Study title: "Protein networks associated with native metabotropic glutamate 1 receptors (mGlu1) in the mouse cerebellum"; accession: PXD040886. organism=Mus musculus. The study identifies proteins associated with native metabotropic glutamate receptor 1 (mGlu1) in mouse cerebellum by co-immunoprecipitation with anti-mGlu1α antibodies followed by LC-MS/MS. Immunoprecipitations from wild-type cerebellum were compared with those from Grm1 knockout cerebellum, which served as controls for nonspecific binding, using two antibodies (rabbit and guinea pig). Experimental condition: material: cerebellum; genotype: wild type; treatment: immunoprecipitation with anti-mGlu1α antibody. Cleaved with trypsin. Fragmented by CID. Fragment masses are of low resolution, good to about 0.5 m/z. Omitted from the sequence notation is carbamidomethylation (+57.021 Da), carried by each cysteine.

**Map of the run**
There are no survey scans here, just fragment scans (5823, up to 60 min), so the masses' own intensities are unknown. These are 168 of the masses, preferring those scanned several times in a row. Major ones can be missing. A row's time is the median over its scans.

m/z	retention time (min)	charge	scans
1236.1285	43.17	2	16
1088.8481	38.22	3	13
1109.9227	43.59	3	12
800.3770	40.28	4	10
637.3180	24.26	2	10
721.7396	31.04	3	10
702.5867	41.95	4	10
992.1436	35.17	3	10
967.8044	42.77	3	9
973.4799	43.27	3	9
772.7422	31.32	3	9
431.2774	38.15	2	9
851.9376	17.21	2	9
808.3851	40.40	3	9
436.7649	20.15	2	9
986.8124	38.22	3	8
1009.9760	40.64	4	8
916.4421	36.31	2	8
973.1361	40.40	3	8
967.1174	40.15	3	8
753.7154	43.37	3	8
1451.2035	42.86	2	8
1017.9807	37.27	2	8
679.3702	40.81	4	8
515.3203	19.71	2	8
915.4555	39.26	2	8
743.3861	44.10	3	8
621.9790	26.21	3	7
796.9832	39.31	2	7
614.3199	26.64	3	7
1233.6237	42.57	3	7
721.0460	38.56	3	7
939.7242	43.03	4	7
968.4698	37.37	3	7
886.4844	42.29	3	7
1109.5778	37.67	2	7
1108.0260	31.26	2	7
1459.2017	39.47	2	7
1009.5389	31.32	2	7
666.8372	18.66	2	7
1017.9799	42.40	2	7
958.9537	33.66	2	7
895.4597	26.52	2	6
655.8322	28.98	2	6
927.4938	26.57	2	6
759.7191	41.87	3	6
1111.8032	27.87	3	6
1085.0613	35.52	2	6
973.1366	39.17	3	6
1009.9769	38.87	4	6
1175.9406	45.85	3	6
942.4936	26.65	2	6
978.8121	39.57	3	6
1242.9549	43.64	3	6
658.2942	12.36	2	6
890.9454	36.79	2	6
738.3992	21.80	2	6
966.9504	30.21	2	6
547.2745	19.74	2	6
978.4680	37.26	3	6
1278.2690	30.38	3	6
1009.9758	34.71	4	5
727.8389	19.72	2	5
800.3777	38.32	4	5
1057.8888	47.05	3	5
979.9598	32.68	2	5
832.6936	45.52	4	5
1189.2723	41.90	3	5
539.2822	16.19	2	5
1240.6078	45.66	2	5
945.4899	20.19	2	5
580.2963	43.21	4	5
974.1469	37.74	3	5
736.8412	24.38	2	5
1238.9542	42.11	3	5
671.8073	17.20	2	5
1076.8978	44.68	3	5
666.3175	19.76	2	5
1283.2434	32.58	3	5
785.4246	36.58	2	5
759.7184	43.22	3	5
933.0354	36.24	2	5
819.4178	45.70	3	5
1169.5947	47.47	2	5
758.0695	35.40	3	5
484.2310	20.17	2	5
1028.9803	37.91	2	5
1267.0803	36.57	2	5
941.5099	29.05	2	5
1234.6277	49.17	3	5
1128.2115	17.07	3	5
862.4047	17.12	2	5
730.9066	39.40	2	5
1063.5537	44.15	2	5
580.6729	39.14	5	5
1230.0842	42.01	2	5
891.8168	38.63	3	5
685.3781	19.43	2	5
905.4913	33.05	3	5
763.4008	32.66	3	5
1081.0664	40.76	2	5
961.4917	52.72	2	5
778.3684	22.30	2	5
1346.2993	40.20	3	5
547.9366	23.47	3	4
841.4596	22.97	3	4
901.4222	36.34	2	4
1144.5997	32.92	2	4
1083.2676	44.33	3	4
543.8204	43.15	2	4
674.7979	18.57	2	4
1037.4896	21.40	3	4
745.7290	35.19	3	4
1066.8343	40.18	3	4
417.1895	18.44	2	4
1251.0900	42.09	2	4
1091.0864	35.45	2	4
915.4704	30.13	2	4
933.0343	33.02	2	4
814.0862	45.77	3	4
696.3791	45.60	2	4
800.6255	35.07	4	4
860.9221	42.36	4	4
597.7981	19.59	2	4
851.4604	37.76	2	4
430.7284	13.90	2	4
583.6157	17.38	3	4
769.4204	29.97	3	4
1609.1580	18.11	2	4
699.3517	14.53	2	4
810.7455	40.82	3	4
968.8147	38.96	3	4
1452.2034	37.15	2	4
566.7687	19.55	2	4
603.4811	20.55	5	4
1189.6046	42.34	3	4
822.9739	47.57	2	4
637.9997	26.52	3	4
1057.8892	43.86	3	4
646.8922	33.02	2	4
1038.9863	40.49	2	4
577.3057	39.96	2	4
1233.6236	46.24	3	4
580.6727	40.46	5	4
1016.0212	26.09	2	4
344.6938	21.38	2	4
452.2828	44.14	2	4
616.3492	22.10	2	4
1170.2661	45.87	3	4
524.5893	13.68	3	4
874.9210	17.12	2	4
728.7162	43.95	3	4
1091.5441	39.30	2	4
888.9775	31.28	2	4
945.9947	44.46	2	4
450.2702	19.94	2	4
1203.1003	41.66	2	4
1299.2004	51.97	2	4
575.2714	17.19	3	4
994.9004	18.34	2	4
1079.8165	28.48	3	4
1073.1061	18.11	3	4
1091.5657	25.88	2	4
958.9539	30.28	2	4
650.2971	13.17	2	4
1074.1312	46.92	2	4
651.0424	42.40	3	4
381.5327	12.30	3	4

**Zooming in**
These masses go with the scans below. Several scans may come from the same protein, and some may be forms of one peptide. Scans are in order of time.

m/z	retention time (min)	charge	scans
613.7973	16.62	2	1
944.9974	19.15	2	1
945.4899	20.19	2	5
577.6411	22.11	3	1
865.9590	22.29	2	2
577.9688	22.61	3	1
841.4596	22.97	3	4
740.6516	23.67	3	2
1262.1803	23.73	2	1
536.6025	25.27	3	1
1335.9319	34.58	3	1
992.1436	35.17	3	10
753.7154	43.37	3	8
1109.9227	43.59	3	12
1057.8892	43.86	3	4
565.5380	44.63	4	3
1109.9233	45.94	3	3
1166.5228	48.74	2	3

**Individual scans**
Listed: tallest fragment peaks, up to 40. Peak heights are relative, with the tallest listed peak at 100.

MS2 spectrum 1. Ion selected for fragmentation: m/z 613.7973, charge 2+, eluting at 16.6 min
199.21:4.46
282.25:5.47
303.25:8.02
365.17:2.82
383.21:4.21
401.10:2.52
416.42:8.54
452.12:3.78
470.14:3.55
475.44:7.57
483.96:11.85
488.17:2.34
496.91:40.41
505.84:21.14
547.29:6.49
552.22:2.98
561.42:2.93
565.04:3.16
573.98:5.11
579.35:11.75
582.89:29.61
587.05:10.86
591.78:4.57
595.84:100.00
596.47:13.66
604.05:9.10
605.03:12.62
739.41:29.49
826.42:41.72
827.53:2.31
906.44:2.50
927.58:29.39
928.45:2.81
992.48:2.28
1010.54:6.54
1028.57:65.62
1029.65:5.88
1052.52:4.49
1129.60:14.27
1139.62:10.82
Labelled peaks: y2 +QR 303.25 | y3 +L 416.42 | y4 +Y 579.35 | y5 +C 739.41 | y6 +S 826.42 | y7 +T 927.58 | y8 +T 1028.57 | y9 +T 1129.60 | b2 +PT 199.21 | b5 +TTS 488.17 | b9 1052.52 | y4-18 561.42 | y8-18 1010.54 | y8-18^2 505.84 | b3-18 282.25 | b4-18 383.21 | b5-18 470.14 | b8-18 906.44 | precursor-18^2 605.03 | y6 M+1 827.53 | y7 M+1 928.45 | y8 M+1 1029.65
Putative peptide: PTTTSCYLQR, firm, 99%

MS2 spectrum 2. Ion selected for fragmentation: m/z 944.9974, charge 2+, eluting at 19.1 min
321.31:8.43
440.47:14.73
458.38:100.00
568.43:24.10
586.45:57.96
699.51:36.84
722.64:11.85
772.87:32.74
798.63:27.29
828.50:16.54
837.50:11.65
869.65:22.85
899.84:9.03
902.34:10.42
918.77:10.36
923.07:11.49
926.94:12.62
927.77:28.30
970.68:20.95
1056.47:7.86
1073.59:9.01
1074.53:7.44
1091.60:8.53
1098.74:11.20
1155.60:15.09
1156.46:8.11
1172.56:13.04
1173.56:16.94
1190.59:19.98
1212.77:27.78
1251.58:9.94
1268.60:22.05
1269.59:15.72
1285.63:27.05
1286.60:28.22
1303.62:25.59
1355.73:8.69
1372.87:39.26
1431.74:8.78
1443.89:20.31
Labelled peaks: y4 458.38 | y5 +K 586.45 | y6 +I 699.51 | y7 +V 798.63 | y8 +A 869.65 | y9 +T 970.68 | y10 +Q 1098.74 | y11 +N 1212.77 | y12 +C 1372.87 | y13 +A 1443.89 | y13^2 722.64 | y14^2 +T 772.87 | y15^2 +E 837.50 | b10 1091.60 | b11 +V 1190.59 | b12 +I 1303.62 | b13 +K 1431.74 | y5-18 568.43 | y12-17 1355.73 | y15-18^2 828.50 | b8-17 902.34 | b10-18 1073.59 | b11-18 1172.56 | b11-17 1173.56 | b12-18 1285.63 | b12-17 1286.60
Putative peptide: TNETACNQTAVIKPLTK, firm, 99%

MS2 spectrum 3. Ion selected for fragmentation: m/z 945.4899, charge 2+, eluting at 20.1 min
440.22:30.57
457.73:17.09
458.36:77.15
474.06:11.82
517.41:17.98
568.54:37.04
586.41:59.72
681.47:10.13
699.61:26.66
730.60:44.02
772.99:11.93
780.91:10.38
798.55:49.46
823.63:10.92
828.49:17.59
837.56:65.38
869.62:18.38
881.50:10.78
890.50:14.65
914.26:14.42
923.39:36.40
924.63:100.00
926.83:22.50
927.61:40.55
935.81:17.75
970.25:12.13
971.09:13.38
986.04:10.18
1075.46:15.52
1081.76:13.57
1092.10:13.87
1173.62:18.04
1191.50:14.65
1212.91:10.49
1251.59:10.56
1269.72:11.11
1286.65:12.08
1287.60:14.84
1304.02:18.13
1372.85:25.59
Against scan 2, the neutral mass is about 0.99 Da heavier. The peaks in common include that scan's y4, y5, y6, y7, y8, y12, y14^2 and y15^2.
Labelled peaks: y4 458.36 | y5 +K 586.41 | y6 +I 699.61 | y7 +V 798.55 | y8 +A 869.62 | y12 1372.85 | y14^2 +TA 772.99 | y15^2 +E 837.56 | b11 1191.50 | y6-18 681.47 | y10-17 1081.76 | y15-18^2 828.49 | b10-17 1075.46 | b12-18 1286.65 | b12-17 1287.60
Putative peptide: TN(+0.98)ETACNQTAVIKPLTK, good, 95%

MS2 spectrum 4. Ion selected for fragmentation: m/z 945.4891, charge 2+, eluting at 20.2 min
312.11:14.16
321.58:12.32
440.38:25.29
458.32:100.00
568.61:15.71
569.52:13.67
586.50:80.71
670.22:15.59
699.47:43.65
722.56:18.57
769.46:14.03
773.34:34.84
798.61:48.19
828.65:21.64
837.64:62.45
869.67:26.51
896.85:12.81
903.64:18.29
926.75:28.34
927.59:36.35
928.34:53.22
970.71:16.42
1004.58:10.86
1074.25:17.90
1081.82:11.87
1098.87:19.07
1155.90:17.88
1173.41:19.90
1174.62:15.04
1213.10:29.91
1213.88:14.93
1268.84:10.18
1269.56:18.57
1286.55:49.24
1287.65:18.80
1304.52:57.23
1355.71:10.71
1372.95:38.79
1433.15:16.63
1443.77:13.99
The same precursor as scan 3 and at about the same time. Recurring here: that scan's y4, y5, y6, y7, y8, y12, y14^2 and y15^2.
Labelled peaks: y4 458.32 | y5 +K 586.50 | y6 +I 699.47 | y7 +V 798.61 | y8 +A 869.67 | y9 +T 970.71 | y10 +Q 1098.87 | y12 +CN 1372.95 | y13 +A 1443.77 | y13^2 722.56 | y14^2 +T 773.34 | y15^2 +E 837.64 | b12 1304.52 | y4-18 440.38 | y5-18 568.61 | y10-17 1081.82 | y15-18^2 828.65 | b9-17 1004.58 | b12-18 1286.55
Putative peptide: TN(+0.98)ETACNQTAVIKPLTK, good, 95%

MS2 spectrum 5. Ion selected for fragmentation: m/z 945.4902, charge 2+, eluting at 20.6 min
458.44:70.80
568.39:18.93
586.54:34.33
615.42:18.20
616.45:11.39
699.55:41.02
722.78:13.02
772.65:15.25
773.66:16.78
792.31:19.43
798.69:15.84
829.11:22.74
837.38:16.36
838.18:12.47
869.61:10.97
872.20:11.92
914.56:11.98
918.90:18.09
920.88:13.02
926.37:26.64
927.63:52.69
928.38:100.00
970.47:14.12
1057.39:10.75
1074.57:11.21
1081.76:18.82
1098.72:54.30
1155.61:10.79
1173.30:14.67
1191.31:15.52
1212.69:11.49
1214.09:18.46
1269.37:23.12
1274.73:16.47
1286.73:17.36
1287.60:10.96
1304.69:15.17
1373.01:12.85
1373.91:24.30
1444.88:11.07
Same precursor as scan 3. A modification may sit on another residue here, which would move the fragments between the two sites. The peaks in common include that scan's y4, y5, y6, y7 and y8.
Labelled peaks: y4 458.44 | y5 +K 586.54 | y6 +I 699.55 | y7 +V 798.69 | y8 +A 869.61 | y10 +QT 1098.72 | y12 +CN(+0.98) 1373.91 | y13 +A 1444.88 | y14^2 +T 773.66 | b7 792.31 | b12 1304.69 | y10-17 1081.76 | b10-18 1074.57 | b12-18 1286.73 | b12-18 M+1 1287.60
Putative peptide: TNETACN(+0.98)QTAVIKPLTK, good, 95%

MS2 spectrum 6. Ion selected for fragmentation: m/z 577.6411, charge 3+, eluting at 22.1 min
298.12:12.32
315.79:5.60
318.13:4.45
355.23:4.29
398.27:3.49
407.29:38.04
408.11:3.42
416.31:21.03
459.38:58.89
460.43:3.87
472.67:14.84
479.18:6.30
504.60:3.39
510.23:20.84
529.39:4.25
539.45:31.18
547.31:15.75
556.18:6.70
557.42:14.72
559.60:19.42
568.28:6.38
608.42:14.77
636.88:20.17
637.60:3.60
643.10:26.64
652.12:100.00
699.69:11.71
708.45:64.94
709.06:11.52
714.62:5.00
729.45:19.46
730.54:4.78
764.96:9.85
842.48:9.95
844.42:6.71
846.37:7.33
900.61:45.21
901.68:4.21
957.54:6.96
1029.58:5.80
Labelled peaks: y4 459.38 | y7^2 +EKD 416.31 | y10^2 +IRD 608.42 | y11^2 +S 652.12 | y12^2 +I 708.45 | y12^3 472.67 | y13^2 +L 764.96 | y14^3 +S 539.45 | b8 900.61 | b9 +E 1029.58 | b11^2 +KD 636.88 | y5-18 556.18 | y7-18^2 407.29 | y11-18^2 643.10 | b3-18 298.12 | y4 M+1 460.43 | b8 M+1 901.68
Putative peptide: DSLISIRDEKDGLNR, firm, 99%

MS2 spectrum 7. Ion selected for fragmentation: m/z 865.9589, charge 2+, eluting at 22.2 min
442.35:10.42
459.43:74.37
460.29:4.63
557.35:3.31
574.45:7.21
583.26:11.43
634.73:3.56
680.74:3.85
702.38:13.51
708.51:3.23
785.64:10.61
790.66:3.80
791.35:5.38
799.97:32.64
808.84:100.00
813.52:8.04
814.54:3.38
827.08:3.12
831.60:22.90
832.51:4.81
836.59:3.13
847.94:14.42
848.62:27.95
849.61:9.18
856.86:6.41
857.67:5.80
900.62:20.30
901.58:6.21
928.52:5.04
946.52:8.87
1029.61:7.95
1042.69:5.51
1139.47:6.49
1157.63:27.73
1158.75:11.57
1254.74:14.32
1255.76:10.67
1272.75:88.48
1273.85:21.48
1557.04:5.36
Same neutral mass as scan 6, in a different charge state and at about the same time. Recurring here: that scan's b8, b9, y4 and y12^2.
Labelled peaks: y4 459.43 | y5 +D 574.45 | y6 +K 702.38 | y7 +E 831.60 | y8 +D 946.52 | y12^2 708.51 | y14^2 +SL 808.84 | b7 785.64 | b8 +D 900.62 | b9 +E 1029.61 | b10 +K 1157.63 | b11 +D 1272.75 | b14 +GLN 1557.04 | y4-17 442.35 | y5-17 557.35 | y7-18 813.52 | y8-18 928.52 | b11-18 1254.74 | y4 M+1 460.29 | y7 M+1 832.51 | b8 M+1 901.58 | b10 M+1 1158.75 | b11 M+1 1273.85
Putative peptide: DSLISIRDEKDGLNR, firm, 99%

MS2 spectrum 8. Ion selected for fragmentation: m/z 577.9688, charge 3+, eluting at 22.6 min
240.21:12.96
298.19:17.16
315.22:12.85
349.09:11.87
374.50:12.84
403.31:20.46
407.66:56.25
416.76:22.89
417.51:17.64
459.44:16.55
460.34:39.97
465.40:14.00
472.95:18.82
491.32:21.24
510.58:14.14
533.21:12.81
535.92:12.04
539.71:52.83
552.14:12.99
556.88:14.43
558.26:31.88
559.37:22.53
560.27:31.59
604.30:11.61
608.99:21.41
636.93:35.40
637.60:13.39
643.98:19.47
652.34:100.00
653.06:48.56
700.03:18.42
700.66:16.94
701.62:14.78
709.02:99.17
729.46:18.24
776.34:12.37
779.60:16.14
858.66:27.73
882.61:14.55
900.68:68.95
Relative to scan 6, this peptide measures about 0.98 Da heavier. Recurring here: that scan's b8, b11^2, y7^2, y11^2 and y14^3.
Labelled peaks: y3 +LN(+0.98)R 403.31 | y4 +G 460.34 | y7^2 +EKD 416.76 | y10^2 +IRD 608.99 | y11^2 +S 652.34 | y12^2 +I 709.02 | y14^3 +SL 539.71 | b8 900.68 | b11^2 +EKD 636.93 | b14^2 +GLN(+0.98) 779.60 | b3-18 298.19
Putative peptide: DSLISIRDEKDGLN(+0.98)R, good, 95%

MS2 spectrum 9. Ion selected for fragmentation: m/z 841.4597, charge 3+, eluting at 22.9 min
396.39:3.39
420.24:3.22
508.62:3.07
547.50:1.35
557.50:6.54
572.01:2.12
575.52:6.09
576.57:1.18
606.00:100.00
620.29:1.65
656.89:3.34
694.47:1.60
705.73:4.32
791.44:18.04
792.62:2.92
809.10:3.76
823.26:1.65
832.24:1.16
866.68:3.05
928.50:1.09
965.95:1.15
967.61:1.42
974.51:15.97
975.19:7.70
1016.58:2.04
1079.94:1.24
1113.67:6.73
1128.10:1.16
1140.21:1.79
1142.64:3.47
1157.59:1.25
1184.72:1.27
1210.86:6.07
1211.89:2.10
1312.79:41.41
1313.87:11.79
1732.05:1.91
Labelled peaks: y6 694.47 | y7 +P 791.44 | y7^2 396.39 | y9 +PQ 1016.58 | y10 +P 1113.67 | y11 +P 1210.86 | y11^2 606.00 | y17^2 974.51 | b6 575.52 | b11 1184.72 | b12 +Q 1312.79 | b12^2 656.89 | b13^2 +P 705.73 | b16 +PPQ 1732.05 | b16^2 866.68 | b6 M+1 576.57 | y7 M+1 792.62 | y11 M+1 1211.89 | b12 M+1 1313.87
Putative peptide: GLPPPLPQQQQQPPPQPPPQQPK, good, 90%

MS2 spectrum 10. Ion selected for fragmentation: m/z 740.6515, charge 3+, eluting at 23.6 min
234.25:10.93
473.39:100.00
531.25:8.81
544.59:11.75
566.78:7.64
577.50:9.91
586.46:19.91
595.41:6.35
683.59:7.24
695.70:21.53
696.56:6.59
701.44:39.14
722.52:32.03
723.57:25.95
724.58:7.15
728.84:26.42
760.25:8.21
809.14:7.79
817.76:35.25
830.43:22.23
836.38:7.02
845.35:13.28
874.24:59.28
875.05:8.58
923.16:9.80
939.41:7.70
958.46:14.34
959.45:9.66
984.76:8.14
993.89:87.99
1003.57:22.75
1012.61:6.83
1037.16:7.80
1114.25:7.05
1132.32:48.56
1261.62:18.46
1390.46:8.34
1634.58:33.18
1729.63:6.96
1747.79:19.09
Labelled peaks: y2 +SK 234.25 | y5 +PAA 473.39 | y6 +L 586.46 | y7 +D 701.44 | y8 +E 830.43 | y10^2 +EE 544.59 | y15^2 845.35 | b5 531.25 | b9 1003.57 | b10 +E 1132.32 | b10^2 566.78 | b11 +E 1261.62 | b12 +E 1390.46 | b12^2 695.70 | b13^2 +E 760.25 | b14 +D 1634.58 | b14^2 817.76 | b15 +L 1747.79 | b15^2 874.24 | b16^2 +P 923.16 | b17^2 +A 958.46 | b18^2 +A 993.89 | y7-18 683.59 | y15-18^2 836.38 | y19-18^2 1037.16 | b14-18^2 809.14 | b15-18 1729.63
Putative peptide: EGNTEEDDLEEEEDLPAASK, firm, 99%

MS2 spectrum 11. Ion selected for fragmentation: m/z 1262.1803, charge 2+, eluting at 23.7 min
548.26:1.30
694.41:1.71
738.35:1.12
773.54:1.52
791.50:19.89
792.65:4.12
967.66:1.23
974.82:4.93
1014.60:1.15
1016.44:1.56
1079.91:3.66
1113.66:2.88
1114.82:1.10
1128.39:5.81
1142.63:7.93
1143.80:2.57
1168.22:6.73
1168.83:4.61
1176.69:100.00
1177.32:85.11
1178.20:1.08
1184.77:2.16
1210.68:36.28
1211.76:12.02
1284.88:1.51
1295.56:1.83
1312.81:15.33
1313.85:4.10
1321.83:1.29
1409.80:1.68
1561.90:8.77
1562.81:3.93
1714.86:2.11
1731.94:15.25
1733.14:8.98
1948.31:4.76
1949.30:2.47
Labelled peaks: y6 694.41 | y7 +P 791.50 | y10 +PPQ 1113.66 | y11 +P 1210.68 | y17^2 974.82 | y19^2 +PL 1079.91 | y20^2 +P 1128.39 | y21^2 +P 1176.69 | b11 1184.77 | b12 +Q 1312.81 | b13 +P 1409.80 | b16 +PPQ 1731.94 | y7-18 773.54 | b16-17 1714.86 | y7 M+1 792.65 | y10 M+1 1114.82 | y11 M+1 1211.76 | b12 M+1 1313.85
Putative peptide: GLPPPLPQQQQQPPPQPPPQQPK selected as M+1, good, 85%

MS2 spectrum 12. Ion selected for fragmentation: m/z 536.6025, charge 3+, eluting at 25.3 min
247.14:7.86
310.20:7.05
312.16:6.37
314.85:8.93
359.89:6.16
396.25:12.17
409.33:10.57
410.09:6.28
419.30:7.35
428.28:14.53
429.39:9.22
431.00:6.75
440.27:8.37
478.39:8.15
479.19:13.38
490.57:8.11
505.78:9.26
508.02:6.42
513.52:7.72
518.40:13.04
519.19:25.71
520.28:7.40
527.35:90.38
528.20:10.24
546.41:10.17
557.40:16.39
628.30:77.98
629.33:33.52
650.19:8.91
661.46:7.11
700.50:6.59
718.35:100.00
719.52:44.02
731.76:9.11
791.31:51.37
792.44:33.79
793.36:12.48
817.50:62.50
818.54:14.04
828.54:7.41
Labelled peaks: y2 +YK 310.20 | y4 +VH 546.41 | y5 +D 661.46 | y6 +G 718.35 | y6^2 359.89 | y7 +V 817.50 | y7^2 409.33 | b5 557.40 | b6 +A 628.30 | b6^2 314.85 | b7 +Y 791.31 | b7^2 396.25 | b12^2 650.19 | b13^2 +Y 731.76 | y6-18 700.50 | b3-18 312.16 | b6 M+1 629.33 | y6 M+1 719.52 | b7 M+1 792.44 | y7 M+1 818.54
Putative peptide: M(+15.99)T(-18.01)VVQAYVGDVHYK, good, 85%

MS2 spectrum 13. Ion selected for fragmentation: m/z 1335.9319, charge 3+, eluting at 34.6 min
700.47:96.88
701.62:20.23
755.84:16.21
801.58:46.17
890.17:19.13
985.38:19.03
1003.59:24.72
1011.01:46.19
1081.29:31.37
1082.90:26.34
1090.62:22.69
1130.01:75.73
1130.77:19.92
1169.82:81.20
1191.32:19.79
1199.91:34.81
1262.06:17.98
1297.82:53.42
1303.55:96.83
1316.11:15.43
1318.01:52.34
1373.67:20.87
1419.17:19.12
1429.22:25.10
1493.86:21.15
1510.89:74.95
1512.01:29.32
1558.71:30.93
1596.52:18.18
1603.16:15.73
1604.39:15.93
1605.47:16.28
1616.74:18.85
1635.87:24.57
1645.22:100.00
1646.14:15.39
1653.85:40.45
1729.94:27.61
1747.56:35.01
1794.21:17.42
Labelled peaks: y6 700.47 | y7 +T 801.58 | y10 +PAL 1082.90 | y11 +S 1169.82 | y14 +PED 1510.89 | y21^2 1130.01 | y28^2 1558.71 | b9 1003.59 | b15 1747.56 | b25^2 1419.17 | b29^2 1603.16 | b30^2 +T 1653.85 | b22-98^2 1199.91 | y21-98^2 or y20^2 1081.29 | b14-18 or y29^2 1616.74 | precursor-98^3 1303.55 | y6 M+1 701.62 | y14 M+1 1512.01
Putative peptide: EGNTEEDDLEEEEDLPAASKLT(+79.97)PEDSPALTPPSPFR, tentative, 60%; alternatively EGNTEEDDLEEEEDLPAAS(+79.97)KLTPEDSPALTPPSPFR, speculative, 25%
These differ only in where the modification sits.

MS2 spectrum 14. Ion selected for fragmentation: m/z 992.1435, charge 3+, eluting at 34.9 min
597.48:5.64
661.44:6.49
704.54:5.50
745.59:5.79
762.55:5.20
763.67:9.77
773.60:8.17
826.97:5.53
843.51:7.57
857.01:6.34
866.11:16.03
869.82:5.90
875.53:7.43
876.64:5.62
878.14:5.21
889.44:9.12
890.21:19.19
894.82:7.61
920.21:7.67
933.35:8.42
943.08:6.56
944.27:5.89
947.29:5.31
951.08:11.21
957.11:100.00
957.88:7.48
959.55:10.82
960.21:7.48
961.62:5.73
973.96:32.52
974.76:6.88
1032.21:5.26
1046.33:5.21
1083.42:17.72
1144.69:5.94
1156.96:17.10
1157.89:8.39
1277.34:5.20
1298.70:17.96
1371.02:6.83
Labelled peaks: y9 947.29 | y22^3 763.67 | b21-18^2 1083.42
Putative peptide: KQSEPNSMDKNAGQVVSPQSAPACAENK selected as M+2, tentative, 40%; alternatively ALEHGYRMPRPDNCPEELYNIMIR, speculative, 15%
Different peptides fit this precursor.

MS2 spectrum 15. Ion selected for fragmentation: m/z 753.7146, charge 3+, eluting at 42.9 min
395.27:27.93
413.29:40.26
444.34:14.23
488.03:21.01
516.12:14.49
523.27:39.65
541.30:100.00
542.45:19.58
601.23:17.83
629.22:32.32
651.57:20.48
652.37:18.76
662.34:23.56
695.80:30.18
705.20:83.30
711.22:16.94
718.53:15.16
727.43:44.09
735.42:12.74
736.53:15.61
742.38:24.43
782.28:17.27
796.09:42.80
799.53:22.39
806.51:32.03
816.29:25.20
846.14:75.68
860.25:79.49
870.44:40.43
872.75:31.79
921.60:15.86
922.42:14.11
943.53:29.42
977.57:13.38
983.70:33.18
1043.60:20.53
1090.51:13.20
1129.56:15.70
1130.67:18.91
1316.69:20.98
Labelled peaks: y4 444.34 | y5 +P 541.30 | y7 +HQ 806.51 | y8 +H 943.53 | y10 +SV 1129.56 | y12^2 +LF 695.80 | y15^2 +IGA 816.29 | y16^2 +I 872.75 | b5 516.12 | b6 +I 629.22 | b7 +I 742.38 | b8 +G 799.53 | b9 +A 870.44 | b11 +LF 1130.67 | b13 +SV 1316.69 | b14^2 +H 727.43 | b15^2 +H 796.09 | b16^2 +Q 860.25 | b19^3 +PPA 662.34 | b14-18^2 718.53 | b19-18^2 or b10 983.70 | y5 M+1 542.45
Putative peptide: M(+15.99)DGD(-18.01)VIIGALFSVHHQPPAEK, tentative, 45%; alternatively M(+15.99)D(-18.01)GDVIIGALFSVHHQPPAEK, tentative, 45%
These differ only in where the modification sits.

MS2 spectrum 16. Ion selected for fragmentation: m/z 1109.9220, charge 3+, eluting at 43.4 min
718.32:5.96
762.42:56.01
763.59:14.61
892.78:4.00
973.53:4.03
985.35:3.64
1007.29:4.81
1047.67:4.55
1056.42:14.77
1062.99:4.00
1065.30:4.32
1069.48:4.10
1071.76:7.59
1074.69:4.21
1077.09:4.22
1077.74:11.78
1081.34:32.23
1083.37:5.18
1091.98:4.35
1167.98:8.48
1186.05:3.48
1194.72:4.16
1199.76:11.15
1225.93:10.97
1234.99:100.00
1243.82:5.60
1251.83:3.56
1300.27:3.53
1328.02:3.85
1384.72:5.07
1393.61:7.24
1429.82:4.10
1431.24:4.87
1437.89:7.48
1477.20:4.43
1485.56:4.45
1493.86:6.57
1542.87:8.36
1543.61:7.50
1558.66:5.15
Labelled peaks: y11 1199.76 | y13 +ET 1429.82 | y20^2 1081.34 | y23^2 +PPL 1234.99 | b23^2 1243.82 | b24^2 +L 1300.27 | y23-18^2 1225.93 | b8-98 762.42 | b23-98^2 1194.72 | b29-98^2 1493.86 | b20-18^2 or b20-17^2 1056.42 | precursor-98^3 1077.74 | b8-98 M+1 763.59
Putative peptide: RGPPVATT(+79.97)PPLPPHLSAEETPLFLADSVIPK, tentative, 60%; alternatively RGPPVAT(+79.97)TPPLPPHLSAEETPLFLADSVIPK, speculative, 25%
These differ only in where the modification sits.

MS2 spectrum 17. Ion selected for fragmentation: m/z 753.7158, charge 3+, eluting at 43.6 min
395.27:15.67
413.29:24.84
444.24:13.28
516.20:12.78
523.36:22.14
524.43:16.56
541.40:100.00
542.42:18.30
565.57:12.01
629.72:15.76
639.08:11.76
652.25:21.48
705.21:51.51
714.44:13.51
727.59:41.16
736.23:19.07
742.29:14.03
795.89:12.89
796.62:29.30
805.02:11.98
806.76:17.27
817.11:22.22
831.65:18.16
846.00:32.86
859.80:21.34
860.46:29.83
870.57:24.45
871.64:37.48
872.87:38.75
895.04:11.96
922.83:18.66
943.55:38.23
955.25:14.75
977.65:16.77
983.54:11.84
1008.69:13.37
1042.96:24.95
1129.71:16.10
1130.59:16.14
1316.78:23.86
Labelled peaks: y4 444.24 | y5 +P 541.40 | y8 +HHQ 943.55 | y10 +SV 1129.71 | y10^2 565.57 | y11^2 +F 639.08 | y16^2 872.87 | b5 516.20 | b9 870.57 | b10 +L 983.54 | b11 +F 1130.59 | b13 +SV 1316.78 | b14^2 +H 727.59 | b15^2 +H 795.89 | y5-18 523.36 | a7 714.44 | y5 M+1 542.42
Putative peptide: M(+15.99)D(-18.01)GDVIIGALFSVHHQPPAEK, tentative, 45%; alternatively M(+15.99)DGD(-18.01)VIIGALFSVHHQPPAEK, tentative, 45%
These differ only in where the modification sits.

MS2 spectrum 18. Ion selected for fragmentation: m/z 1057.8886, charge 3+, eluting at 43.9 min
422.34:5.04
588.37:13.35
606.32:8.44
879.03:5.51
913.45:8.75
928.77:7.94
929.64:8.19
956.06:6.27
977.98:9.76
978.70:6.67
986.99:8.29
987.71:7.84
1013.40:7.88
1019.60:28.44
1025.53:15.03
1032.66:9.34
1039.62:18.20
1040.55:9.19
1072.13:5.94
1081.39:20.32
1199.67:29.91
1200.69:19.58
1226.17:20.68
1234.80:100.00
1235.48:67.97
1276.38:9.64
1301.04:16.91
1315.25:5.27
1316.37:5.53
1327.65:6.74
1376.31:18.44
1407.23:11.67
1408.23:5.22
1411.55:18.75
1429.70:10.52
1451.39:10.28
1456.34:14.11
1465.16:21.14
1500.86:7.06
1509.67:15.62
Labelled peaks: y11 1199.67 | y13 +ET 1429.70 | y19^2 1032.66 | y20^2 +P 1081.39 | y23^2 +PPL 1234.80 | y26^2 +ATT(+79.97) 1411.55 | y28^2 +PV 1509.67 | b5 422.34 | b25^2 1315.25 | b28^2 +SVI 1465.16 | y20-18^2 1072.13 | y24-98^2 1276.38 | y24-18^2 1316.37 | b7-98 606.32 | b10-98 913.45 | b19-18^2 977.98 | b19^2 or b20-98^2 986.99 | precursor-98^3 1025.53 | y11 M+1 1200.69
Putative peptide: GPPVATT(+79.97)PPLPPHLSAEETPLFLADSVIPK, fair, 80%; alternatively GPPVAT(+79.97)TPPLPPHLSAEETPLFLADSVIPK, speculative, 10%
These differ only in where the modification sits.

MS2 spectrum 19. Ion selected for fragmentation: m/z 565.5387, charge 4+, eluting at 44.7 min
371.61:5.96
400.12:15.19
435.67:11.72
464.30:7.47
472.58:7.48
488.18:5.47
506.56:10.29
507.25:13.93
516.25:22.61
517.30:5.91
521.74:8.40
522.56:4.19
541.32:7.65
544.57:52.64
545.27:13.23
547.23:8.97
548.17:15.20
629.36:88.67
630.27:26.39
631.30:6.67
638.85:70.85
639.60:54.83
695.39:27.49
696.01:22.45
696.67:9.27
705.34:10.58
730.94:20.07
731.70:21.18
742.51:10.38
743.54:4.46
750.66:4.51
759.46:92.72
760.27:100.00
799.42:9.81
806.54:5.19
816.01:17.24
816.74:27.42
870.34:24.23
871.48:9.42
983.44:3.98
Labelled peaks: y5 541.32 | y7 +HQ 806.54 | y8^2 +H 472.58 | y9^2 +V 521.74 | y11^2 +FS 638.85 | y12^2 +L 695.39 | y12^3 464.30 | y13^2 +A 730.94 | y14^2 +G 759.46 | y15^2 +I 816.01 | y15^3 544.57 | b5 516.25 | b6 +I 629.36 | b7 +I 742.51 | b8 +G 799.42 | b9 +A 870.34 | y14-18^2 750.66 | b5 M+1 517.30 | b6 M+1 630.27 | b7 M+1 743.54 | b9 M+1 871.48
Putative peptide: M(+15.99)D(-18.01)GDVIIGALFSVHHQPPAEK, tentative, 45%; alternatively M(+15.99)DGD(-18.01)VIIGALFSVHHQPPAEK, tentative, 45%
These differ only in where the modification sits.

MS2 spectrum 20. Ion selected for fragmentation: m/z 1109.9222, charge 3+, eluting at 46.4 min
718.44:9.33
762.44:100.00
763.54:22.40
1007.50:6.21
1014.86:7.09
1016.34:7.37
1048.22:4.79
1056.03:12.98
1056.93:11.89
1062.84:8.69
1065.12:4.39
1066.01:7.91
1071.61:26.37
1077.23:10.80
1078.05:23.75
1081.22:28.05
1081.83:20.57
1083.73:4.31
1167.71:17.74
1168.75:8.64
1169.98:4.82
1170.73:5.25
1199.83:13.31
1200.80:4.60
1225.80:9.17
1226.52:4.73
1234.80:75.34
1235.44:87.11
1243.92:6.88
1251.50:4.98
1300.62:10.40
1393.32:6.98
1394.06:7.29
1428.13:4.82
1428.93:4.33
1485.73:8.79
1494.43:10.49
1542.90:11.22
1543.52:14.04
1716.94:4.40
Labelled peaks: y11 1199.83 | y16 1716.94 | y20^2 1081.22 | y23^2 +PPL 1234.80 | b11 1167.71 | b19^2 1014.86 | b23^2 1243.92 | b26^2 +LAD 1393.32 | y23-18^2 1225.80 | b8-98 762.44 | b20-98^2 1016.34 | b24-98^2 1251.50 | b24^2 or y12 1300.62 | b8-98 M+1 763.54 | b11 M+1 1168.75 | y11 M+1 1200.80
Putative peptide: RGPPVATT(+79.97)PPLPPHLSAEETPLFLADSVIPK, tentative, 55%; alternatively RGPPVAT(+79.97)TPPLPPHLSAEETPLFLADSVIPK, speculative, 20%
These differ only in where the modification sits.

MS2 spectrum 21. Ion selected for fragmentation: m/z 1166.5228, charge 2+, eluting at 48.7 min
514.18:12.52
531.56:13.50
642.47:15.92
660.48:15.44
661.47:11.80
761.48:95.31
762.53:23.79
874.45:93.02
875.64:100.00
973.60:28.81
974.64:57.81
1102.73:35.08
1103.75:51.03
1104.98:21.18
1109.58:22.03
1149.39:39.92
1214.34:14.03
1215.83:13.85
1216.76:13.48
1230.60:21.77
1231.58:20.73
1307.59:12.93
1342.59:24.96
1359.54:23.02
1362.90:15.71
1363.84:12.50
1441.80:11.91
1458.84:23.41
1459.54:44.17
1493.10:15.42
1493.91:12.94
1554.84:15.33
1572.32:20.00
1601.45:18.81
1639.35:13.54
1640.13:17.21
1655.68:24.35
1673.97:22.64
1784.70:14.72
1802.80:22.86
Labelled peaks: y4 531.56 | y5 +E 660.48 | y6 +T 761.48 | y7 +L 874.45 | y8 +V 973.60 | y9 +E 1102.73 | y10 +L 1215.83 | y11 +F 1362.90 | y18^2 1109.58 | b10 1230.60 | b11 +E 1359.54 | b12 +V 1458.84 | y5-18 642.47 | b5-17 514.18 | b11-17 1342.59 | b12-17 1441.80 | b13-17 1554.84 | b14-17 1655.68 | b15-17 1784.70 | y6 M+1 762.53 | b10 M+1 1231.58 | y11 M+1 1363.84
Putative peptide: NGDEN(+0.98)YM(+15.99)EFLEVLTEQLDR, speculative, 25%; alternatively N(+0.98)GDENYM(+15.99)EFLEVLTEQLDR, speculative, 10%
These differ only in where the modification sits.

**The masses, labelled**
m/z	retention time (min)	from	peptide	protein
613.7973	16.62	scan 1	PTTTSCYLQR	Grm1
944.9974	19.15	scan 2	TNETACNQTAVIKPLTK	Grm1
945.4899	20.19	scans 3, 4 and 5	TN(+0.98)ETACNQTAVIKPLTK	Grm1
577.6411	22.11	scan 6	DSLISIRDEKDGLNR	Grm1
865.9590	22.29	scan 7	DSLISIRDEKDGLNR	Grm1
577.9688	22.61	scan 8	DSLISIRDEKDGLN(+0.98)R	Grm1
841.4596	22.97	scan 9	GLPPPLPQQQQQPPPQPPPQQPK	Grm1
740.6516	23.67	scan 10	EGNTEEDDLEEEEDLPAASK	Grm1
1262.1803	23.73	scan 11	GLPPPLPQQQQQPPPQPPPQQPK selected as M+1	Grm1
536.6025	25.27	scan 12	M(+15.99)T(-18.01)VVQAYVGDVHYK	Atp2b2
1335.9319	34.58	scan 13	EGNTEEDDLEEEEDLPAASKLT(+79.97)PEDSPALTPPSPFR (site uncertain)	Grm1
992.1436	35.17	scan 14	KQSEPNSMDKNAGQVVSPQSAPACAENK selected as M+2 (only a guess)	Slc4a10, if the peptide is right
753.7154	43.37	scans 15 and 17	M(+15.99)DGD(-18.01)VIIGALFSVHHQPPAEK (site uncertain)	Grm1
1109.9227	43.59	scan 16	RGPPVATT(+79.97)PPLPPHLSAEETPLFLADSVIPK (site uncertain)	Grm1
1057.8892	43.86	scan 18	GPPVATT(+79.97)PPLPPHLSAEETPLFLADSVIPK (site uncertain)	Grm1
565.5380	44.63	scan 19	M(+15.99)D(-18.01)GDVIIGALFSVHHQPPAEK (site uncertain)	Grm1
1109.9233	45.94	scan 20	RGPPVATT(+79.97)PPLPPHLSAEETPLFLADSVIPK (uncertain)	Grm1, if the peptide is right
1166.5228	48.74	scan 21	NGDEN(+0.98)YM(+15.99)EFLEVLTEQLDR (only a guess)	Slc12a5, if the peptide is right

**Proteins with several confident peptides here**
- Scans 1, 2, 3, 4, 5, 6, 7, 8, 9, 10, 11, 13, 15, 16, 17, 18 and 19: 9 peptides of Metabotropic glutamate receptor 1 (Grm1, P97772). These scans cover residues 41-61, 125-139, 652-661, 919-935, 981-1034 and 1122-1157 of its 1199 residues. Scan 20 may belong here too.